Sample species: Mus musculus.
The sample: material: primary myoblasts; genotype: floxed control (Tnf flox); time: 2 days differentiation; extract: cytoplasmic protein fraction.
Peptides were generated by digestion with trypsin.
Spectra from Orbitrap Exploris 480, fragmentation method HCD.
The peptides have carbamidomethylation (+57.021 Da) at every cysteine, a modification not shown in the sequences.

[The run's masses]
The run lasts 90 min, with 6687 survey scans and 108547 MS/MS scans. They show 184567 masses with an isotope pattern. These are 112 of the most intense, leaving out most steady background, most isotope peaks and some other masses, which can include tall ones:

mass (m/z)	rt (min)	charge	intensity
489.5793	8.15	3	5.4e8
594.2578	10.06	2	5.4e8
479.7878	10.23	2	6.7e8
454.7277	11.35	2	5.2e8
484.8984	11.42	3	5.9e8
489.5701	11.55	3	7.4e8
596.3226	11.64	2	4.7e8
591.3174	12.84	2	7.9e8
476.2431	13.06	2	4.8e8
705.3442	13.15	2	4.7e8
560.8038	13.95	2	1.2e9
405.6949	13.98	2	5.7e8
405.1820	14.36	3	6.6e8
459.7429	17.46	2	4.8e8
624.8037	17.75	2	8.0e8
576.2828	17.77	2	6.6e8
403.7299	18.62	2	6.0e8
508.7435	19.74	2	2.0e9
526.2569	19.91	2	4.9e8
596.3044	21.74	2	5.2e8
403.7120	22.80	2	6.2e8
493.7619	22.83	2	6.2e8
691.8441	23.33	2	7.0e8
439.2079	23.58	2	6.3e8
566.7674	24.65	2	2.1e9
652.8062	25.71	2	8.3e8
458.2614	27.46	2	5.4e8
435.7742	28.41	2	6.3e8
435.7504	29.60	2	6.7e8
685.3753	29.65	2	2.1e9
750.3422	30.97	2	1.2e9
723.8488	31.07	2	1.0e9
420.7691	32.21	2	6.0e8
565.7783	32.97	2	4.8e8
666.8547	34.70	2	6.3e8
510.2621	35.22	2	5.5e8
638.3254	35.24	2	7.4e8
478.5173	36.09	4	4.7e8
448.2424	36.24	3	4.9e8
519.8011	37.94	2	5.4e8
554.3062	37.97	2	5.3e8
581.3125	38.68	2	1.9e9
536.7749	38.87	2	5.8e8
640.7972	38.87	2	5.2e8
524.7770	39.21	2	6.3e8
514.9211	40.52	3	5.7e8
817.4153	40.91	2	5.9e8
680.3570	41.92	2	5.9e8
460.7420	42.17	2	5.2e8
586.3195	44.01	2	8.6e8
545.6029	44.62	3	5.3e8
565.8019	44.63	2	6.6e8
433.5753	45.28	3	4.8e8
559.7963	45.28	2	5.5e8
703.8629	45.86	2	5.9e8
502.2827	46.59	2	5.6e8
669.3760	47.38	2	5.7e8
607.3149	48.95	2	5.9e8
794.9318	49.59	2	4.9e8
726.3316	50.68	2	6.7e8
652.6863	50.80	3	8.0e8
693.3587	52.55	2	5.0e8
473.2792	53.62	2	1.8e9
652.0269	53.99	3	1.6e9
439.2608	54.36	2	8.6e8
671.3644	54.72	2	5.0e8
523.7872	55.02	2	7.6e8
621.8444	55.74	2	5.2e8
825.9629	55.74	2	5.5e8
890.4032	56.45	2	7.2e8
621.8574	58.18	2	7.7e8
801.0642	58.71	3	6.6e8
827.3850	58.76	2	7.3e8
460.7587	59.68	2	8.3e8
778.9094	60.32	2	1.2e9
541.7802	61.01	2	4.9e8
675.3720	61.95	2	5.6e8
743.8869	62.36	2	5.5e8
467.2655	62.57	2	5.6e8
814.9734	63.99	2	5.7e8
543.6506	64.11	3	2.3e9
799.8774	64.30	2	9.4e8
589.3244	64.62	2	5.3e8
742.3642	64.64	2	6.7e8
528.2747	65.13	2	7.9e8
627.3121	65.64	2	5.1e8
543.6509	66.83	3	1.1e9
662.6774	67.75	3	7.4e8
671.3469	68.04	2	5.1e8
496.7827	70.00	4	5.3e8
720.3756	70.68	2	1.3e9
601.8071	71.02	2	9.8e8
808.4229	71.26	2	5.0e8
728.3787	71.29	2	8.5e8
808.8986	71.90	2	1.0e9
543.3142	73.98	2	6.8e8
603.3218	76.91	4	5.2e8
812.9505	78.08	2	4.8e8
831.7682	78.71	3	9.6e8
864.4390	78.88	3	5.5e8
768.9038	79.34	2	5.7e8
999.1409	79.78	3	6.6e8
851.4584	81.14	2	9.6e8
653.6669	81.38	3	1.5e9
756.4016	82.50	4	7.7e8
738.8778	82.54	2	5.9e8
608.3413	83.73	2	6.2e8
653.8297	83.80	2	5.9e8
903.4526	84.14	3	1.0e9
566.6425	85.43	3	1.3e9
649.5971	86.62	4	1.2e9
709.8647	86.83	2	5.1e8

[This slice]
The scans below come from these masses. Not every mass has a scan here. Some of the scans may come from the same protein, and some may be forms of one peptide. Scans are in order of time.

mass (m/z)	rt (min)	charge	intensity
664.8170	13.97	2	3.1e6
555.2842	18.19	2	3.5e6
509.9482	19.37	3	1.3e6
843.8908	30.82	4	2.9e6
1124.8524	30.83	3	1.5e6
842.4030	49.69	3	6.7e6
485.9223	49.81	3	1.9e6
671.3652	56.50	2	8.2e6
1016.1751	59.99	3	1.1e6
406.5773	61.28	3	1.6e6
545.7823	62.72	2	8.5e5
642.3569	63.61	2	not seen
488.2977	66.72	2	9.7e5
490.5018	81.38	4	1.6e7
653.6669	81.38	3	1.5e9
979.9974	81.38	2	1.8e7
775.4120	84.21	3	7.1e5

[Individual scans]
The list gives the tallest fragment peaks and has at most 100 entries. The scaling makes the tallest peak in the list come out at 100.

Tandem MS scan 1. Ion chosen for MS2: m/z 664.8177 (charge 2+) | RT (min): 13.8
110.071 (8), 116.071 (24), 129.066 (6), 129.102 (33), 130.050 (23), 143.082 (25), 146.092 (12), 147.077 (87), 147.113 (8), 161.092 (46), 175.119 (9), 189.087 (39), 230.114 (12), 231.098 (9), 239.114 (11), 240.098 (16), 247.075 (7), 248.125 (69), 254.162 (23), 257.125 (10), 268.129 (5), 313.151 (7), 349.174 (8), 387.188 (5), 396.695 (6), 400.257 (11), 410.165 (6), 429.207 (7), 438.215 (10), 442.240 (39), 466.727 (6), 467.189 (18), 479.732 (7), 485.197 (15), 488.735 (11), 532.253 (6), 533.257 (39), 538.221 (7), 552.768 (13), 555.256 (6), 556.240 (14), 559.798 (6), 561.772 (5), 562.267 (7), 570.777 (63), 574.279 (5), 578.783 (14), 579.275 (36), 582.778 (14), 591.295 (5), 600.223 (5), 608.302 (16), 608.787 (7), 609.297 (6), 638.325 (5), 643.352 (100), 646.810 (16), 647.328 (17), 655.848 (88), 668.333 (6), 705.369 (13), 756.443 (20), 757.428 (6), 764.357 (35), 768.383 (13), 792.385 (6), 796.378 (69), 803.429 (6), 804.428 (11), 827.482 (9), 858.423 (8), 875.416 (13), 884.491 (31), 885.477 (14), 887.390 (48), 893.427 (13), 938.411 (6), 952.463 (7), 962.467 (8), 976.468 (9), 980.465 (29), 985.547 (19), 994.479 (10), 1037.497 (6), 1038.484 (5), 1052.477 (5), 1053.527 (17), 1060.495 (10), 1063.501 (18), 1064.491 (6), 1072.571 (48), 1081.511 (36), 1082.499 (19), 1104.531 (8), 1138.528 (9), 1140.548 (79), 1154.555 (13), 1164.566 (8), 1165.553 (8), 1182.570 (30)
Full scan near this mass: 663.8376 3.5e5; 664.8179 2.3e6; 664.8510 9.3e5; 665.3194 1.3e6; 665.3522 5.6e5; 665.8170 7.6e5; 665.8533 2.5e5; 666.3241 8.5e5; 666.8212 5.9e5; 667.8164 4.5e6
Hits:
1. STPRPPCPSTTQ (prob. 0.99)
Matched peaks: 147.077 -> y1; 248.125 -> y2; 349.174 -> y3; 533.257 -> y5; 887.390 -> y8; 1140.548 -> y10; 570.777 -> y10^2; 189.087 -> b2; 442.240 -> b4; 796.378 -> b7; 893.427 -> b8; 980.465 -> b9; 1081.511 -> b10; 129.066 -> y1-H2O; 130.050 -> y1-NH3; 230.114 -> y2-H2O; 231.098 -> y2-NH3; 561.772 -> y10-H2O^2; 562.267 -> y10-NH3^2; 268.129 -> b3-H2O; 875.416 -> b8-H2O; 438.215 -> b8-H2O^2; 1063.501 -> b10-H2O; 1064.491 -> b10-NH3; 532.253 -> b10-H2O^2; 582.778 -> b11-H2O^2; 161.092 -> a2; 768.383 -> a7; 952.463 -> a9; 254.162 -> internal PR; 387.188 -> internal PSTT; 608.302 -> internal PRPPC
Looks chimeric with: QQSTGAIPATQAR, 2+, precursor 664.85. Ions: 175.119 -> y1; 257.125 -> b2; 643.352 -> y6; 884.491 -> y9; 985.547 -> y10; 1072.571 -> y11

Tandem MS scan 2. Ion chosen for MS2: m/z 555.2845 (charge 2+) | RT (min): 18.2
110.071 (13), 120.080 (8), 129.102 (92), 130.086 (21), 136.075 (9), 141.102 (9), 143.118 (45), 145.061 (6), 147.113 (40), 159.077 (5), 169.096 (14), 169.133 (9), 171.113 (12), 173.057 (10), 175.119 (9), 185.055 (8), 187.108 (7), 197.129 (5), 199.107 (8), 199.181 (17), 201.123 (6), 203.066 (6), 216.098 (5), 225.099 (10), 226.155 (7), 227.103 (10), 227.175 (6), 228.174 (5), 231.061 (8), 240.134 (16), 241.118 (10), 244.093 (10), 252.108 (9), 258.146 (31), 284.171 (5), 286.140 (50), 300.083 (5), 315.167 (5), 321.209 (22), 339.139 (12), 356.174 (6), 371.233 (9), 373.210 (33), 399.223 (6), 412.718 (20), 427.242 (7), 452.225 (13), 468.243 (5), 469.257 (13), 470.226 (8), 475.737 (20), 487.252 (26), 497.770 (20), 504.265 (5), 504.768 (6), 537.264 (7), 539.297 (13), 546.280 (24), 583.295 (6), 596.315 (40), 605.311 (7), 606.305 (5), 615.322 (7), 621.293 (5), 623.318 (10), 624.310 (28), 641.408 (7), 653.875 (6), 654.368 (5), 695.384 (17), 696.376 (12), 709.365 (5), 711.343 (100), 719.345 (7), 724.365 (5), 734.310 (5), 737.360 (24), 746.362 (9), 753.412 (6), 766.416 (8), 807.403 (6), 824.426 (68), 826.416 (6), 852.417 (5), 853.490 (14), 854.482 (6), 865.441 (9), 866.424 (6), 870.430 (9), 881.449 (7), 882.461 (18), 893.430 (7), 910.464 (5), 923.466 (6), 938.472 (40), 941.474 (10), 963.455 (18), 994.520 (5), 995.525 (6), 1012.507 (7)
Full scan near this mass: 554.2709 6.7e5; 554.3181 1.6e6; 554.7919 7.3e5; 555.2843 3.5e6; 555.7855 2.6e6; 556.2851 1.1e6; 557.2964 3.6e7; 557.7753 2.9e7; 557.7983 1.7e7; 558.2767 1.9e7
Hits:
1. N(deam)GLLSHNPEK (prob. 0.99)
Matched peaks: 147.113 -> y1; 373.210 -> y3; 487.252 -> y4; 624.310 -> y5; 711.343 -> y6; 356.174 -> y6^2; 824.426 -> y7; 412.718 -> y7^2; 469.257 -> y8^2; 497.770 -> y9^2; 173.057 -> b2; 286.140 -> b3; 399.223 -> b4; 623.318 -> b6; 737.360 -> b7; 963.455 -> b9; 129.102 -> y1-H2O; 130.086 -> y1-NH3; 470.226 -> y4-NH3; 606.305 -> y5-H2O; 807.403 -> y7-NH3; 468.243 -> b5-H2O; 605.311 -> b6-H2O; 719.345 -> b7-H2O; 145.061 -> a2; 258.146 -> a3; 709.365 -> a7; 546.280 -> precursor-H2O^2; 143.118 -> internal GL-CO; 171.113 -> internal GL; 199.107 -> internal PE-CO; 199.181 -> internal LL-CO; 201.123 -> internal LS; 225.099 -> internal SH; 227.103 -> internal PE; 227.175 -> internal LL; 252.108 -> internal HN; 339.139 -> internal SHN; 452.225 -> internal LSHN; 110.071 -> H immonium

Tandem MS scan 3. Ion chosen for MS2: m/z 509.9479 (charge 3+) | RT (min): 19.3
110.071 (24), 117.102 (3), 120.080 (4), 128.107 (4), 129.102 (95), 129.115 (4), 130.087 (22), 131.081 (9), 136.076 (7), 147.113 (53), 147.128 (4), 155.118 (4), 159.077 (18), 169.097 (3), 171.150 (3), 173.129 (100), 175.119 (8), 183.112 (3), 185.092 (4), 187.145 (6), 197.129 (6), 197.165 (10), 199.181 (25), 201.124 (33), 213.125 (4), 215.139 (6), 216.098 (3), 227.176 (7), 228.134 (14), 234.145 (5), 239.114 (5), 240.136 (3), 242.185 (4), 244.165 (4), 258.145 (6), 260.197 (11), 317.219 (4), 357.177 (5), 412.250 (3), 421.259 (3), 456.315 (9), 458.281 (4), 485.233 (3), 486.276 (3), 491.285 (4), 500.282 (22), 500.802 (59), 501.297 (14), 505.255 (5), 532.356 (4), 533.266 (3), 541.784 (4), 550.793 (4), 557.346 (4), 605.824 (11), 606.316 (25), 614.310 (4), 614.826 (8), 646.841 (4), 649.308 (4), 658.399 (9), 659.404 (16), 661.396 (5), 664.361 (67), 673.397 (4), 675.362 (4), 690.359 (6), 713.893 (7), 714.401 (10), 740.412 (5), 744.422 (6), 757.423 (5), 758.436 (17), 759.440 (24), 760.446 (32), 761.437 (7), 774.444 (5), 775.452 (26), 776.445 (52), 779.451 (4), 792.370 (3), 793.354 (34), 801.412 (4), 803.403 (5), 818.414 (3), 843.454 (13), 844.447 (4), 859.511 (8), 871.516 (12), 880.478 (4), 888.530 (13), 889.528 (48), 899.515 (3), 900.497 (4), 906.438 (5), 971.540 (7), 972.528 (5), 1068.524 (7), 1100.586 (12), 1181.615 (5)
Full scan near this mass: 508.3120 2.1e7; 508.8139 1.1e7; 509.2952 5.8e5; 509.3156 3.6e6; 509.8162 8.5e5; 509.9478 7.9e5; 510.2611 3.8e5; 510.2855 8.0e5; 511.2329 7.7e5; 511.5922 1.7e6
Hits:
1. TVVQEKEEEPVIK (prob. 0.99)
Matched peaks: 147.113 -> y1; 260.197 -> y2; 456.315 -> y4; 714.401 -> y6; 843.454 -> y7; 971.540 -> y8; 486.276 -> y8^2; 1100.586 -> y9; 550.793 -> y9^2; 614.826 -> y10^2; 664.361 -> y11^2; 713.893 -> y12^2; 201.124 -> b2; 129.102 -> y1-H2O; 130.087 -> y1-NH3; 242.185 -> y2-H2O; 541.784 -> y9-H2O^2; 605.824 -> y10-H2O^2; 606.316 -> y10-NH3^2; 183.112 -> b2-H2O; 173.129 -> a2; 357.177 -> internal VQE

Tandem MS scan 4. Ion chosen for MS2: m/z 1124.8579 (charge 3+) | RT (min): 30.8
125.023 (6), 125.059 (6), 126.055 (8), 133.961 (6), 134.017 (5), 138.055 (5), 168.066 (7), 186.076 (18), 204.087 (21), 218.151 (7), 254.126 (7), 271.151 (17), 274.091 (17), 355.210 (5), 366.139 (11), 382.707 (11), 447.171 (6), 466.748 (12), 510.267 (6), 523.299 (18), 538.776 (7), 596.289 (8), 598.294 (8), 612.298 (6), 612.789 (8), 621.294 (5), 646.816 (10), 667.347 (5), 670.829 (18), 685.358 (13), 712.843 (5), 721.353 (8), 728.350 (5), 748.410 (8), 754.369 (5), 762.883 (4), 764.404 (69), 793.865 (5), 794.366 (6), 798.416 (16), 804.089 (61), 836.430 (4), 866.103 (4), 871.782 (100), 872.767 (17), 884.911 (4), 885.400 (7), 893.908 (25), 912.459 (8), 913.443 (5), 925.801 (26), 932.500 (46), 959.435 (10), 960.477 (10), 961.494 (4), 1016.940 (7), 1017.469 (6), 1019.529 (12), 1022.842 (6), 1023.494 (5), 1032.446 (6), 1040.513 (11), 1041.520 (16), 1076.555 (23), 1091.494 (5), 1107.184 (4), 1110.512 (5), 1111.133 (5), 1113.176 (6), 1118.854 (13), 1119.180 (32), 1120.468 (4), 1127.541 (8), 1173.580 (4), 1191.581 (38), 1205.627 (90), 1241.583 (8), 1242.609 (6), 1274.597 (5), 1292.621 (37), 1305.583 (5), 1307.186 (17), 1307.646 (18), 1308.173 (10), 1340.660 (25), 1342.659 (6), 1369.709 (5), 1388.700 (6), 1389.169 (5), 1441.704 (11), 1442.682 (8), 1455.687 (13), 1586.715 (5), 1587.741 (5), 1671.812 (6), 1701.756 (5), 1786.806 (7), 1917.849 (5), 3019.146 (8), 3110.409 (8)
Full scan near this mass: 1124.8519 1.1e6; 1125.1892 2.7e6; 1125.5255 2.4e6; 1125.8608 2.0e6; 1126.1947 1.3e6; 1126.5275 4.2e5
Hits:
1. NRPETSLNQSNVTTEDMYTN(deam)GSPAPGSPAHAK (prob. 0.99)
Matched peaks: 218.151 -> y2; 355.210 -> y3; 523.299 -> y5; 667.347 -> y7; 764.404 -> y8; 382.707 -> y8^2; 932.500 -> y10; 466.748 -> y10^2; 1019.529 -> y11; 510.267 -> y11^2; 1076.555 -> y12; 538.776 -> y12^2; 1191.581 -> y13; 596.289 -> y13^2; 1292.621 -> y14; 646.816 -> y14^2; 1455.687 -> y15; 728.350 -> y15^2; 1586.715 -> y16; 793.865 -> y16^2; 1701.756 -> y17; 1016.940 -> y20^2; 271.151 -> b2; 598.294 -> b5; 798.416 -> b7; 912.459 -> b8; 1040.513 -> b9; 1127.541 -> b10; 1241.583 -> b11; 621.294 -> b11^2; 1340.660 -> b12; 670.829 -> b12^2; 1441.704 -> b13; 721.353 -> b13^2; 1671.812 -> b15; 1786.806 -> b16; 893.908 -> b16^2; 1917.849 -> b17; 959.435 -> b17^2; 1091.494 -> b19^2; 1173.580 -> y13-H2O; 1274.597 -> y14-H2O; 254.126 -> b2-NH3; 1023.494 -> b9-NH3; 1110.512 -> b10-NH3; 612.298 -> b11-H2O^2; 612.789 -> b11-NH3^2; 712.843 -> b13-NH3^2; 762.883 -> b14-H2O^2; 884.911 -> b16-H2O^2; 885.400 -> b16-NH3^2; 1032.446 -> b18-NH3^2; 1118.854 -> precursor-H2O^3; 1119.180 -> precursor-NH3^3; 447.171 -> internal TTED; 794.366 -> y16^2 13C

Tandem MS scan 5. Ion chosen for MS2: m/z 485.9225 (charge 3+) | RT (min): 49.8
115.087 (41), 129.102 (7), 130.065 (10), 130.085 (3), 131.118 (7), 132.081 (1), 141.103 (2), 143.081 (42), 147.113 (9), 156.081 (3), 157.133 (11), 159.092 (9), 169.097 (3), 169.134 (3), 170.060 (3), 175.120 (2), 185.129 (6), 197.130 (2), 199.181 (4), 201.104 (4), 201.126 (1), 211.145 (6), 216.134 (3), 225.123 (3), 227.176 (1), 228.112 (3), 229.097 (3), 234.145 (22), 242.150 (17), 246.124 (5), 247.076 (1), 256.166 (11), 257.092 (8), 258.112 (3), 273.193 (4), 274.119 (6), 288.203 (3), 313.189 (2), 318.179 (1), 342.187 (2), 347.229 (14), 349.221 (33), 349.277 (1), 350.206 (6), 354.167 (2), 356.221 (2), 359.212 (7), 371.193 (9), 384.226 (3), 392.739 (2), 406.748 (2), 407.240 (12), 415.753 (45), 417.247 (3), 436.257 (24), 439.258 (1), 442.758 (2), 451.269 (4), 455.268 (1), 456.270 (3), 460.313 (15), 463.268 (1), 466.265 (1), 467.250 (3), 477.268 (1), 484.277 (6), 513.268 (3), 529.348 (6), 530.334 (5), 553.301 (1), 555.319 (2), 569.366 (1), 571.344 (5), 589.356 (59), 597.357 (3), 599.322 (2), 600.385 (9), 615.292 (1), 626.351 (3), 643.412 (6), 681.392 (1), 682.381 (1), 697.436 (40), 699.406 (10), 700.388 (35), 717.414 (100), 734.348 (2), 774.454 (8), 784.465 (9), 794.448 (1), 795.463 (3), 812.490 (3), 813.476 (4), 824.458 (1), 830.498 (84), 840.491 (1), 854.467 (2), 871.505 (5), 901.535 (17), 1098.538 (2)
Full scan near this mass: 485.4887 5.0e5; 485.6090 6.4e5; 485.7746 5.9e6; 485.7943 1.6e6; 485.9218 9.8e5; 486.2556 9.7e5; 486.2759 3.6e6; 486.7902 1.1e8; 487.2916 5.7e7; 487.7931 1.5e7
Hits:
1. IIMDEAALHLSDK (prob. 0.80)
2. IIMDEAALHLDSK (prob. 0.10)
Matched peaks, taking the likeliest candidate: 147.113 -> y1; 599.322 -> y5; 854.467 -> y8; 1098.538 -> y10; 615.292 -> y11^2; 227.176 -> b2; 129.102 -> y1-H2O; 130.085 -> y1-NH3; 199.181 -> a2
Looks chimeric with: AALQELLSK, 2+, precursor 486.79. Ions: 143.081 -> b2; 234.145 -> y2; 256.166 -> b3; 347.229 -> y3; 384.226 -> b4; 460.313 -> y4; 513.268 -> b5; 589.356 -> y5; 626.351 -> b6; 717.414 -> y6; 830.498 -> y7; 901.535 -> y8

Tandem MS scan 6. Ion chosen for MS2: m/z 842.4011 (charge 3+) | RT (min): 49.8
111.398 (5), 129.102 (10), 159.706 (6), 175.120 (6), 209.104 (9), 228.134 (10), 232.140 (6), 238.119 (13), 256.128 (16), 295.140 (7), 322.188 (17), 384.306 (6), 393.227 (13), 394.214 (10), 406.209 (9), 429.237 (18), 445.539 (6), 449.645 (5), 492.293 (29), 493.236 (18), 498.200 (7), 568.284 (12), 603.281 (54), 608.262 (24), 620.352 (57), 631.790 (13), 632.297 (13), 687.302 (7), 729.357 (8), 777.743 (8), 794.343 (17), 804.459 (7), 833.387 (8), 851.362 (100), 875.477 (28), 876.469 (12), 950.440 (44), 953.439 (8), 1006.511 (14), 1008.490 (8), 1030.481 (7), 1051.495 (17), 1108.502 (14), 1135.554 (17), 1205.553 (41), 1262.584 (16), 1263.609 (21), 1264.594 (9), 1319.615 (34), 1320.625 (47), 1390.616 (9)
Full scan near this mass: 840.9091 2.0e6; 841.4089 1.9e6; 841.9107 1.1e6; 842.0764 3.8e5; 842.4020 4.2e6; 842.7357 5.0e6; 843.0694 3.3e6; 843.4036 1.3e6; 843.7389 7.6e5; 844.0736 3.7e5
Hits:
1. AHLAVQPSAMEAGGPGTVGWDSSSGR (prob. 0.99)
Matched peaks: 175.120 -> y1; 232.140 -> y2; 406.209 -> y4; 493.236 -> y5; 608.262 -> y6; 794.343 -> y7; 851.362 -> y8; 950.440 -> y9; 1051.495 -> y10; 1108.502 -> y11; 1205.553 -> y12; 603.281 -> y12^2; 1262.584 -> y13; 631.790 -> y13^2; 1319.615 -> y14; 1390.616 -> y15; 953.439 -> y20^2; 209.104 -> b2; 322.188 -> b3; 393.227 -> b4; 492.293 -> b5; 620.352 -> b6; 875.477 -> b9; 1006.511 -> b10; 1135.554 -> b11; 568.284 -> b11^2; 1263.609 -> b13; 1320.625 -> b14; 238.119 -> y5-H2O^2; 687.302 -> y15-NH3^2; 394.214 -> b8-NH3^2; 429.237 -> b9-H2O^2; 729.357 -> b16-NH3^2; 228.134 -> internal VQ; 256.128 -> internal PSA

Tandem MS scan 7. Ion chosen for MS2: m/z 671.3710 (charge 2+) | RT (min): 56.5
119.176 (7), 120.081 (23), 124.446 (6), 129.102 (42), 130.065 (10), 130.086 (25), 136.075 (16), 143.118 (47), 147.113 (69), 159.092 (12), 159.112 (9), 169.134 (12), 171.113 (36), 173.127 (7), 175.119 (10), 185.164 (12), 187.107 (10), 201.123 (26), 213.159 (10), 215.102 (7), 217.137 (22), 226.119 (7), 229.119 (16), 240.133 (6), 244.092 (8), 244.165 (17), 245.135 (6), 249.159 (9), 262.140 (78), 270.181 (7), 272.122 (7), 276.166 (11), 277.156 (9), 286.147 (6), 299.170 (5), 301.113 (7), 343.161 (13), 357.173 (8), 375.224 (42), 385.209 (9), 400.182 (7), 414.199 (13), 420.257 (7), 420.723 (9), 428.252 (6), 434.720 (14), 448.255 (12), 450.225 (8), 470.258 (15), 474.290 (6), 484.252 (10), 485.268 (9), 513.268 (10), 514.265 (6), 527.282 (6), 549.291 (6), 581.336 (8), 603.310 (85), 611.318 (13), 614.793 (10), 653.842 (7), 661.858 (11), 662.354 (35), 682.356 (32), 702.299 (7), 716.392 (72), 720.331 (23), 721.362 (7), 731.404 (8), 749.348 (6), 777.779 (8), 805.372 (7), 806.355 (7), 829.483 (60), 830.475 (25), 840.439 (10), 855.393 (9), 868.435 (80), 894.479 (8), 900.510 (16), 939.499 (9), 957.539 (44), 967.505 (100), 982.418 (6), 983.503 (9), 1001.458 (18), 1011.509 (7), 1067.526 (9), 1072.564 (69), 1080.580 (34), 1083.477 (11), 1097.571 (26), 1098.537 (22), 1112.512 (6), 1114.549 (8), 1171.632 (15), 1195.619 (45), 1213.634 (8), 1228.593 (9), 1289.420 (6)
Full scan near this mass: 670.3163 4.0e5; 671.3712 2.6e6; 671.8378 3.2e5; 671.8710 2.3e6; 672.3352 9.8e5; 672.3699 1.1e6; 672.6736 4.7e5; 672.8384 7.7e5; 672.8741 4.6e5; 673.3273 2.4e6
Hits:
1. GIVDGAILPTETR (prob. 0.99)
Matched peaks: 175.119 -> y1; 276.166 -> y2; 603.310 -> y5; 716.392 -> y6; 829.483 -> y7; 900.510 -> y8; 957.539 -> y9; 1072.564 -> y10; 1171.632 -> y11; 171.113 -> b2; 270.181 -> b3; 385.209 -> b4; 513.268 -> b6; 143.118 -> a2; 485.268 -> a6; 244.092 -> internal DGA; 272.122 -> internal VDG; 343.161 -> internal VDGA

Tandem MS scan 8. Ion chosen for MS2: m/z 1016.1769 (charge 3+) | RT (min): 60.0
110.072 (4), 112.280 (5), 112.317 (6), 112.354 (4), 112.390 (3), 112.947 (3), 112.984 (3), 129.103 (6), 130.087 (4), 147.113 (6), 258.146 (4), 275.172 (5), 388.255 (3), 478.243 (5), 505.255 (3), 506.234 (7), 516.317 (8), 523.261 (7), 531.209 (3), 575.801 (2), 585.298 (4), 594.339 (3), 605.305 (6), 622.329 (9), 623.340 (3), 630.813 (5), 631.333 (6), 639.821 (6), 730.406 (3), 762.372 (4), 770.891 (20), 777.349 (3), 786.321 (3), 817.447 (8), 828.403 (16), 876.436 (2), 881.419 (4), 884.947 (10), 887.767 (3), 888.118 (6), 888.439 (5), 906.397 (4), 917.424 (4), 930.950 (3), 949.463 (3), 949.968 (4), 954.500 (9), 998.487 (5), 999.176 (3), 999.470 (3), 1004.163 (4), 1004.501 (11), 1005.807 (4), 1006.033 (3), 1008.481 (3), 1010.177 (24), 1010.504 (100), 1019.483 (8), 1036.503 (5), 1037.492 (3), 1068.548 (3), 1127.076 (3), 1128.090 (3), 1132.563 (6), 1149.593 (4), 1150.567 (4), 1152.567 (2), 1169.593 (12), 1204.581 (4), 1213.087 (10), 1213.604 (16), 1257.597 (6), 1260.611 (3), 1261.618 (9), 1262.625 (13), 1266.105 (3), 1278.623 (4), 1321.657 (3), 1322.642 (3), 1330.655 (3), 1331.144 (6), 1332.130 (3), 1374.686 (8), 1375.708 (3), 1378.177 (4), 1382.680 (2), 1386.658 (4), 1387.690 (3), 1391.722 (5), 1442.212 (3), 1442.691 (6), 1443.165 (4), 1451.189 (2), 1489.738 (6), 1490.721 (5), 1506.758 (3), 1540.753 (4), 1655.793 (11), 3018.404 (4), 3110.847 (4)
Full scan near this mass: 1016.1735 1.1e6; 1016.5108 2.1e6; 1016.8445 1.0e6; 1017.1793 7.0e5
Hits:
1. QGSLHVGDEILEIN(deam)GTNVTNHSVDQLQK (prob. 0.99)
Matched peaks: 147.113 -> y1; 275.172 -> y2; 388.255 -> y3; 516.317 -> y4; 631.333 -> y5; 730.406 -> y6; 817.447 -> y7; 954.500 -> y8; 1068.548 -> y9; 1169.593 -> y10; 585.298 -> y10^2; 1382.680 -> y12; 1540.753 -> y14; 770.891 -> y14^2; 1655.793 -> y15; 828.403 -> y15^2; 884.947 -> y16^2; 949.463 -> y17^2; 1127.076 -> y20^2; 1213.087 -> y22^2; 1262.625 -> y23^2; 1331.144 -> y24^2; 1387.690 -> y25^2; 523.261 -> b5; 622.329 -> b6; 1036.503 -> b10; 1149.593 -> b11; 1278.623 -> b12; 639.821 -> b12^2; 1391.722 -> b13; 1506.758 -> b14; 1266.105 -> b24^2; 1386.658 -> b26^2; 129.103 -> y1-H2O; 130.087 -> y1-NH3; 258.146 -> y2-NH3; 1152.567 -> y10-NH3; 762.372 -> y14-NH3^2; 876.436 -> y16-NH3^2; 1204.581 -> y22-NH3^2; 1322.642 -> y24-NH3^2; 1451.189 -> y27-NH3^2; 505.255 -> b5-H2O; 506.234 -> b5-NH3; 605.305 -> b6-NH3; 777.349 -> b8-NH3; 906.397 -> b9-NH3; 1019.483 -> b10-NH3; 1132.563 -> b11-NH3; 1260.611 -> b12-H2O; 1261.618 -> b12-NH3; 630.813 -> b12-H2O^2; 1374.686 -> b13-NH3; 1489.738 -> b14-NH3; 881.419 -> b17-NH3^2; 930.950 -> b18-NH3^2; 1257.597 -> b24-NH3^2; 1378.177 -> b26-NH3^2; 1442.212 -> b27-NH3^2; 594.339 -> a6; 1010.177 -> precursor-H2O^3; 1010.504 -> precursor-NH3^3; 110.072 -> H immonium; 949.968 -> y17^2 13C

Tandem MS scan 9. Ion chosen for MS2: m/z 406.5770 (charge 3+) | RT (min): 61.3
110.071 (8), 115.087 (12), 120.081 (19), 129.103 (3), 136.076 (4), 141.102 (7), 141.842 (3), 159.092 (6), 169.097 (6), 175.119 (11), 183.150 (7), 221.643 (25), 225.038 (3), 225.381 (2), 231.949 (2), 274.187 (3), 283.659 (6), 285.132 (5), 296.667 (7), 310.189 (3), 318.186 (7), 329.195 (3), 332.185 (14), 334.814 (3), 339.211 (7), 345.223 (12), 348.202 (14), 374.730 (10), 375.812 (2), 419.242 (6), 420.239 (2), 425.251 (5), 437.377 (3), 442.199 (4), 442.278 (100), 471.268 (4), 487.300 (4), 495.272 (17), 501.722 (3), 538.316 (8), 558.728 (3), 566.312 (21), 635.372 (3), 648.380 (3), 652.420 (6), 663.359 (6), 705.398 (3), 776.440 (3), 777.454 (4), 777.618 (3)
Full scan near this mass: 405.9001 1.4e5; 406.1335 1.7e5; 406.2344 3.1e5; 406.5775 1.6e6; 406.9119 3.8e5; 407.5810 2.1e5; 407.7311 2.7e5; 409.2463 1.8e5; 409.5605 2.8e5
Hits:
1. APLHFPIPAVR (prob. 0.99)
Matched peaks: 175.119 -> y1; 274.187 -> y2; 345.223 -> y3; 442.278 -> y4; 221.643 -> y4^2; 652.420 -> y6; 169.097 -> b2; 419.242 -> b4; 566.312 -> b5; 283.659 -> b5^2; 663.359 -> b6; 332.185 -> b6^2; 776.440 -> b7; 425.251 -> y4-NH3; 141.102 -> a2; 538.316 -> a5; 285.132 -> internal HF; 348.202 -> internal PLH; 495.272 -> internal PLHF; 110.071 -> H immonium; 120.081 -> F immonium

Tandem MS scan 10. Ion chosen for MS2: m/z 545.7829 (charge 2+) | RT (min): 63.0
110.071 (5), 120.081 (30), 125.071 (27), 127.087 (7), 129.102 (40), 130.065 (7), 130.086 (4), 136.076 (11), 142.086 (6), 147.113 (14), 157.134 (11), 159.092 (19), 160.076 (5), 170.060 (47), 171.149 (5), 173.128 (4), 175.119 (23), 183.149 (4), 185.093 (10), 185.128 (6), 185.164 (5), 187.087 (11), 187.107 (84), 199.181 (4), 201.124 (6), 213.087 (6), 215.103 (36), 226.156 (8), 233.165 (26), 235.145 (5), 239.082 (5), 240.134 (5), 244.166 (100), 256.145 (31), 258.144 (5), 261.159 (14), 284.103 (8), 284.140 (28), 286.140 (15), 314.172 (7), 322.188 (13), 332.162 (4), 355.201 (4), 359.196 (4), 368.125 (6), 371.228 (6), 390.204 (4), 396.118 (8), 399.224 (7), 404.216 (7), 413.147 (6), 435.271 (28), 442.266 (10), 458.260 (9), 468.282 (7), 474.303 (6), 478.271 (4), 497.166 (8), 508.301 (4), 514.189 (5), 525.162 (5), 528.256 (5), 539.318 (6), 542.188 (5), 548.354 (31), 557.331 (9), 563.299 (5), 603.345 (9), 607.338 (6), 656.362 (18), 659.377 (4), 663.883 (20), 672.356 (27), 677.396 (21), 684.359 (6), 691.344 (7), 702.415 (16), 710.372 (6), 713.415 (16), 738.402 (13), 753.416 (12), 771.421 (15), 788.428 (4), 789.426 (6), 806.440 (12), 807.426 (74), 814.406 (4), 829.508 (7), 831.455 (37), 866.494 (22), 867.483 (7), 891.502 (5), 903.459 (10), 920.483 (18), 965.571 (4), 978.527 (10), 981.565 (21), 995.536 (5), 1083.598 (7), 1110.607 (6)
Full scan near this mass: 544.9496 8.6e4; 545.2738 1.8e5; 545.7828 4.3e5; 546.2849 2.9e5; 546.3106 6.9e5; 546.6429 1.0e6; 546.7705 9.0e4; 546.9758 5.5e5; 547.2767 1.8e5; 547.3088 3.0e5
Hits:
1. PWPFSESIK (prob. 0.95)
Matched peaks: 147.113 -> y1; 563.299 -> y5; 710.372 -> y6; 807.426 -> y7; 404.216 -> y7^2; 284.140 -> b2; 528.256 -> b4; 129.102 -> y1-H2O; 130.086 -> y1-NH3; 458.260 -> y4-H2O; 256.145 -> a2; 120.081 -> F immonium; 159.092 -> W immonium
Looks chimeric with: DVAIKEPLVDVVDPK, 3+, precursor 546.31. Ions: 215.103 -> b2; 244.166 -> y2; 286.140 -> b3; 359.196 -> y3; 399.224 -> b4; 557.331 -> y5; 656.362 -> b6; 672.356 -> y6; 753.416 -> b7; 771.421 -> y7; 866.494 -> b8; 965.571 -> b9; 981.565 -> y9; 1110.607 -> y10

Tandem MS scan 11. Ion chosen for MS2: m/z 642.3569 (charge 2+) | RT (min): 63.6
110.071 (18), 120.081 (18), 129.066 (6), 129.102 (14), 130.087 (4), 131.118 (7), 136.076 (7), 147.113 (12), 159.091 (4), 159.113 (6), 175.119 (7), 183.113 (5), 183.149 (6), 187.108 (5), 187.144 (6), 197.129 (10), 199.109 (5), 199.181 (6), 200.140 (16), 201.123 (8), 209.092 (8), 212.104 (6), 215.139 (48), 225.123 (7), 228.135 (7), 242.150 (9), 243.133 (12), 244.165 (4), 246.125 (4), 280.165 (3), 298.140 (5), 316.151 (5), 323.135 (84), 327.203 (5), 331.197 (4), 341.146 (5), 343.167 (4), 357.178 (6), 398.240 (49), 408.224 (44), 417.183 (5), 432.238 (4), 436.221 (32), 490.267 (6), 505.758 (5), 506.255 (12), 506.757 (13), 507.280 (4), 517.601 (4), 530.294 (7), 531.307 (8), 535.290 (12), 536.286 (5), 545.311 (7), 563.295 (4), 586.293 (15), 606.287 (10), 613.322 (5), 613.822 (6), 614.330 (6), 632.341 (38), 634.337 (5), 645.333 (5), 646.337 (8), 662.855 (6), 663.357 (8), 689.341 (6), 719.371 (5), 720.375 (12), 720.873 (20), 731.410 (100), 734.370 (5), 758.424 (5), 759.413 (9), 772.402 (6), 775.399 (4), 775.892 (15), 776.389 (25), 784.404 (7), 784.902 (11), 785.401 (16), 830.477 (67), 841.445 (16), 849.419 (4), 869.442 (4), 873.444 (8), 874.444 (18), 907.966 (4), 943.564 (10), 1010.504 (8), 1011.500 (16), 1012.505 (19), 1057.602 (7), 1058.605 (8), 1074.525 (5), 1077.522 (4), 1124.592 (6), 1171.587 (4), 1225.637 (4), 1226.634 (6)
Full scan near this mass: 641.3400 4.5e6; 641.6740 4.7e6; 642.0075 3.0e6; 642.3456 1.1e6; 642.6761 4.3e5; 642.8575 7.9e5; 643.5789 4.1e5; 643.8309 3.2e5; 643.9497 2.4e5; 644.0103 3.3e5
Hits:
1. EPNLVVSFPGPK (prob. 0.99)
Matched peaks: 147.113 -> y1; 244.165 -> y2; 398.240 -> y4; 545.311 -> y5; 632.341 -> y6; 731.410 -> y7; 830.477 -> y8; 943.564 -> y9; 1057.602 -> y10; 341.146 -> b3; 129.102 -> y1-H2O; 130.087 -> y1-NH3; 614.330 -> y6-H2O; 209.092 -> b2-H2O; 323.135 -> b3-H2O; 436.221 -> b4-H2O; 535.290 -> b5-H2O; 869.442 -> b8-NH3; 199.109 -> a2; 327.203 -> internal NLV; 120.081 -> F immonium; 1058.605 -> y10 13C

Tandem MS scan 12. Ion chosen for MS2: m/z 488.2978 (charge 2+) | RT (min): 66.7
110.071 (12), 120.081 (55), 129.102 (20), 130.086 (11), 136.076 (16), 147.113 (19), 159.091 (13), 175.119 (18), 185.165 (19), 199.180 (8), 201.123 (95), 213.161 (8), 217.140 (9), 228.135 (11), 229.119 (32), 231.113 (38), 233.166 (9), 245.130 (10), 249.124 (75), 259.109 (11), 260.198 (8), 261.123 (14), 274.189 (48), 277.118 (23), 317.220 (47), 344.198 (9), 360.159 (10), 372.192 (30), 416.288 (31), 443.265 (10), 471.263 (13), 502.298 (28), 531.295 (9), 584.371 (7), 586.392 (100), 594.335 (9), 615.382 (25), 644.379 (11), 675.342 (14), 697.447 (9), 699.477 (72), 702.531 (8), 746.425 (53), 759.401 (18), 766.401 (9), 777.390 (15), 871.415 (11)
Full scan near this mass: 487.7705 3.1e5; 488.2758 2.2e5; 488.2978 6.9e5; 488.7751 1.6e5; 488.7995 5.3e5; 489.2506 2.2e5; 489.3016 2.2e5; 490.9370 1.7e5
Hits:
1. EFLVAVGLK (prob. 0.99)
Matched peaks: 147.113 -> y1; 260.198 -> y2; 317.220 -> y3; 416.288 -> y4; 586.392 -> y6; 699.477 -> y7; 277.118 -> b2; 129.102 -> y1-H2O; 130.086 -> y1-NH3; 259.109 -> b2-H2O; 372.192 -> b3-H2O; 471.263 -> b4-H2O; 249.124 -> a2; 185.165 -> internal LV-CO; 213.161 -> internal LV; 228.135 -> internal AVG; 120.081 -> F immonium

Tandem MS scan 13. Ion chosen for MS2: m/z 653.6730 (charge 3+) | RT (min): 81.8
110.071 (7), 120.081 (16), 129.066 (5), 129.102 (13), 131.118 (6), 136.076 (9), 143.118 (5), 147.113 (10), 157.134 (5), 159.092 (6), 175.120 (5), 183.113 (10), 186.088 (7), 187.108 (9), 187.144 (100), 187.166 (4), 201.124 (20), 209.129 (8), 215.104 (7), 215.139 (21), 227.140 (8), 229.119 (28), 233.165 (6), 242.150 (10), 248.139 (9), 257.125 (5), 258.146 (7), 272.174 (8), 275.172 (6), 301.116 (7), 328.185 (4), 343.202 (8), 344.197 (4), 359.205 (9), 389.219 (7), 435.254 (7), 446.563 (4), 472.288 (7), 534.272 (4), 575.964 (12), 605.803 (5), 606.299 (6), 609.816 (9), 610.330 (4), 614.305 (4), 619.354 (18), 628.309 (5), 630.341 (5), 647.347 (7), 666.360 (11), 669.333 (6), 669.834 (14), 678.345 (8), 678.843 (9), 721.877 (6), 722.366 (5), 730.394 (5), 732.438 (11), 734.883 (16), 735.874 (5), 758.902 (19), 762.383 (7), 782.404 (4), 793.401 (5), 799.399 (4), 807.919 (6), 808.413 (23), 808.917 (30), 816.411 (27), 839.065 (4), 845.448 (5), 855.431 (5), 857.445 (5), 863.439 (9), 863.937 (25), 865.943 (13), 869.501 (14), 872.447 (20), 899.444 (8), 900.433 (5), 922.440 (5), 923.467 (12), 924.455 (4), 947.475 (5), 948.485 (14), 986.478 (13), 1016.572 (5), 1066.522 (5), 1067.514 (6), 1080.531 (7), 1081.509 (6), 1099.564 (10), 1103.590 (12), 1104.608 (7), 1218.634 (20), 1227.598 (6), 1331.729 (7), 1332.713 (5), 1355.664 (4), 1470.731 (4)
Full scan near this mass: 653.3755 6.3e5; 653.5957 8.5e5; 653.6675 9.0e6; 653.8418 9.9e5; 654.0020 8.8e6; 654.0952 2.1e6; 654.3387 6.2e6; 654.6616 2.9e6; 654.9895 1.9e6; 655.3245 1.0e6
Hits:
1. LDVDGQIDSFHLFLSPR (prob. 0.99)
Matched peaks: 175.120 -> y1; 272.174 -> y2; 359.205 -> y3; 472.288 -> y4; 619.354 -> y5; 732.438 -> y6; 869.501 -> y7; 435.254 -> y7^2; 1016.572 -> y8; 1103.590 -> y9; 1218.634 -> y10; 609.816 -> y10^2; 1331.729 -> y11; 666.360 -> y11^2; 730.394 -> y12^2; 758.902 -> y13^2; 816.411 -> y14^2; 865.943 -> y15^2; 923.467 -> y16^2; 229.119 -> b2; 328.185 -> b3; 721.877 -> y12-NH3^2; 857.445 -> y15-NH3^2; 201.124 -> a2; 301.116 -> internal DGQ; 110.071 -> H immonium; 120.081 -> F immonium
Looks chimeric with: TLQFIQQLSHDLMQQK, 3+, precursor 653.34. Ions: 147.113 -> y1; 215.139 -> b2; 275.172 -> y2; 534.272 -> y4; 762.383 -> y6; 899.444 -> y7; 986.478 -> y8; 1099.564 -> y9

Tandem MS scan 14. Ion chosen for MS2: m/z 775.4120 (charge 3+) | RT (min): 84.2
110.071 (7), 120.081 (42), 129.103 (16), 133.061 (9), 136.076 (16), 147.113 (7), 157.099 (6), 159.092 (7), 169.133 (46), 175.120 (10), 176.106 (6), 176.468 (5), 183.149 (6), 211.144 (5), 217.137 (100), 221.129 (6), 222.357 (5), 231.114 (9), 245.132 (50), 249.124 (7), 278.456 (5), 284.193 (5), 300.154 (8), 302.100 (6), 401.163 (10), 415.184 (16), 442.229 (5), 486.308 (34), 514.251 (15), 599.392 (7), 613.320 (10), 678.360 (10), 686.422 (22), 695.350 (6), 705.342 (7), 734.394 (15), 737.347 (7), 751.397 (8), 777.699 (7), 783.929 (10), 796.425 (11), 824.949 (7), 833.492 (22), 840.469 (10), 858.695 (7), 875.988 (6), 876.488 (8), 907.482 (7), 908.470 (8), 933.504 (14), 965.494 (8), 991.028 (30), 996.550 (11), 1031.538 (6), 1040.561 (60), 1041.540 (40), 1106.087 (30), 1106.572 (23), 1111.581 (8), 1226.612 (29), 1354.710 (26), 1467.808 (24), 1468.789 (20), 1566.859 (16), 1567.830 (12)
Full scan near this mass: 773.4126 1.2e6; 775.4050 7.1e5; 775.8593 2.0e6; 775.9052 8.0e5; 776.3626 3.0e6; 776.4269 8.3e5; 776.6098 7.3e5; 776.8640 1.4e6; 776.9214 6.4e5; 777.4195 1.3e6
Hits:
1. IMVDDAIVIKDDYFSLPITR (prob. 0.99)
Matched peaks: 175.120 -> y1; 486.308 -> y4; 599.392 -> y5; 686.422 -> y6; 833.492 -> y7; 996.550 -> y8; 1111.581 -> y9; 1226.612 -> y10; 1354.710 -> y11; 1467.808 -> y12; 734.394 -> y12^2; 1566.859 -> y13; 783.929 -> y13^2; 840.469 -> y14^2; 875.988 -> y15^2; 933.504 -> y16^2; 991.028 -> y17^2; 1040.561 -> y18^2; 1106.087 -> y19^2; 245.132 -> b2; 1031.538 -> y18-H2O^2; 217.137 -> a2; 183.149 -> internal LP-CO; 211.144 -> internal LP; 300.154 -> internal DAI; 302.100 -> internal DDA; 415.184 -> internal DDAI; 120.081 -> F immonium; 136.076 -> Y immonium; 876.488 -> y15^2 13C

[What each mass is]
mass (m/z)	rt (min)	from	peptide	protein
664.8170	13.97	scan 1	STPRPPCPSTTQ	Itga7 (or a close relative)
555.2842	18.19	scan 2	N(deam)GLLSHNPEK	Mpp1
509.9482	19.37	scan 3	TVVQEKEEEPVIK	Atg2b
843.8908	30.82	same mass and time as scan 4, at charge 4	NRPETSLNQSNVTTEDMYTN(deam)GSPAPGSPAHAK	Mpp1
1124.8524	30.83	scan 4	NRPETSLNQSNVTTEDMYTN(deam)GSPAPGSPAHAK	Mpp1
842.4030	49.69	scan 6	AHLAVQPSAMEAGGPGTVGWDSSSGR	Itga7 (or a close relative)
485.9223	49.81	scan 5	IIMDEAALHLSDK (uncertain)	Atg2b, if the peptide is right
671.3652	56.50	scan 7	GIVDGAILPTETR	Atg2b
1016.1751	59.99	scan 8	QGSLHVGDEILEIN(deam)GTNVTNHSVDQLQK	Mpp1
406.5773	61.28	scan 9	APLHFPIPAVR	Atg2b
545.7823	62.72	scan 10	PWPFSESIK	Atg2b
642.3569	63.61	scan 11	EPNLVVSFPGPK	Atg2b
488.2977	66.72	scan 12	EFLVAVGLK	Atg2b
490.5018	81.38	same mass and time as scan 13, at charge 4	LDVDGQIDSFHLFLSPR	Atg2b
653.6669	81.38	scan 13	LDVDGQIDSFHLFLSPR	Atg2b
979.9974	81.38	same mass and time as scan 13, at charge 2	LDVDGQIDSFHLFLSPR	Atg2b
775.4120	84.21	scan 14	IMVDDAIVIKDDYFSLPITR	Atg2b

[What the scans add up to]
- Scans 1 and 6: 2 peptides of Isoform Alpha-7X1A of Integrin alpha-7 (Itga7, Q61738-2). These scans cover residues 1083-1120 of its 1120 residues. Each could also come from a close relative.
- Scans 2, 4 and 8: 3 peptides of 55 kDa erythrocyte membrane protein (Mpp1, P70290). These scans cover residues 31-62, 108-135 and 300-309 of its 466 residues.
- Scans 3, 7, 9, 10, 11, 12, 13 and 14: 8 peptides of Autophagy-related protein 2 homolog B (Atg2b, Q80XK6). These scans cover residues 2-10, 309-325, 1120-1132, 1187-1195, 1498-1530, 1536-1546 and 1759-1770 of its 2075 residues. Scan 5 may belong here too.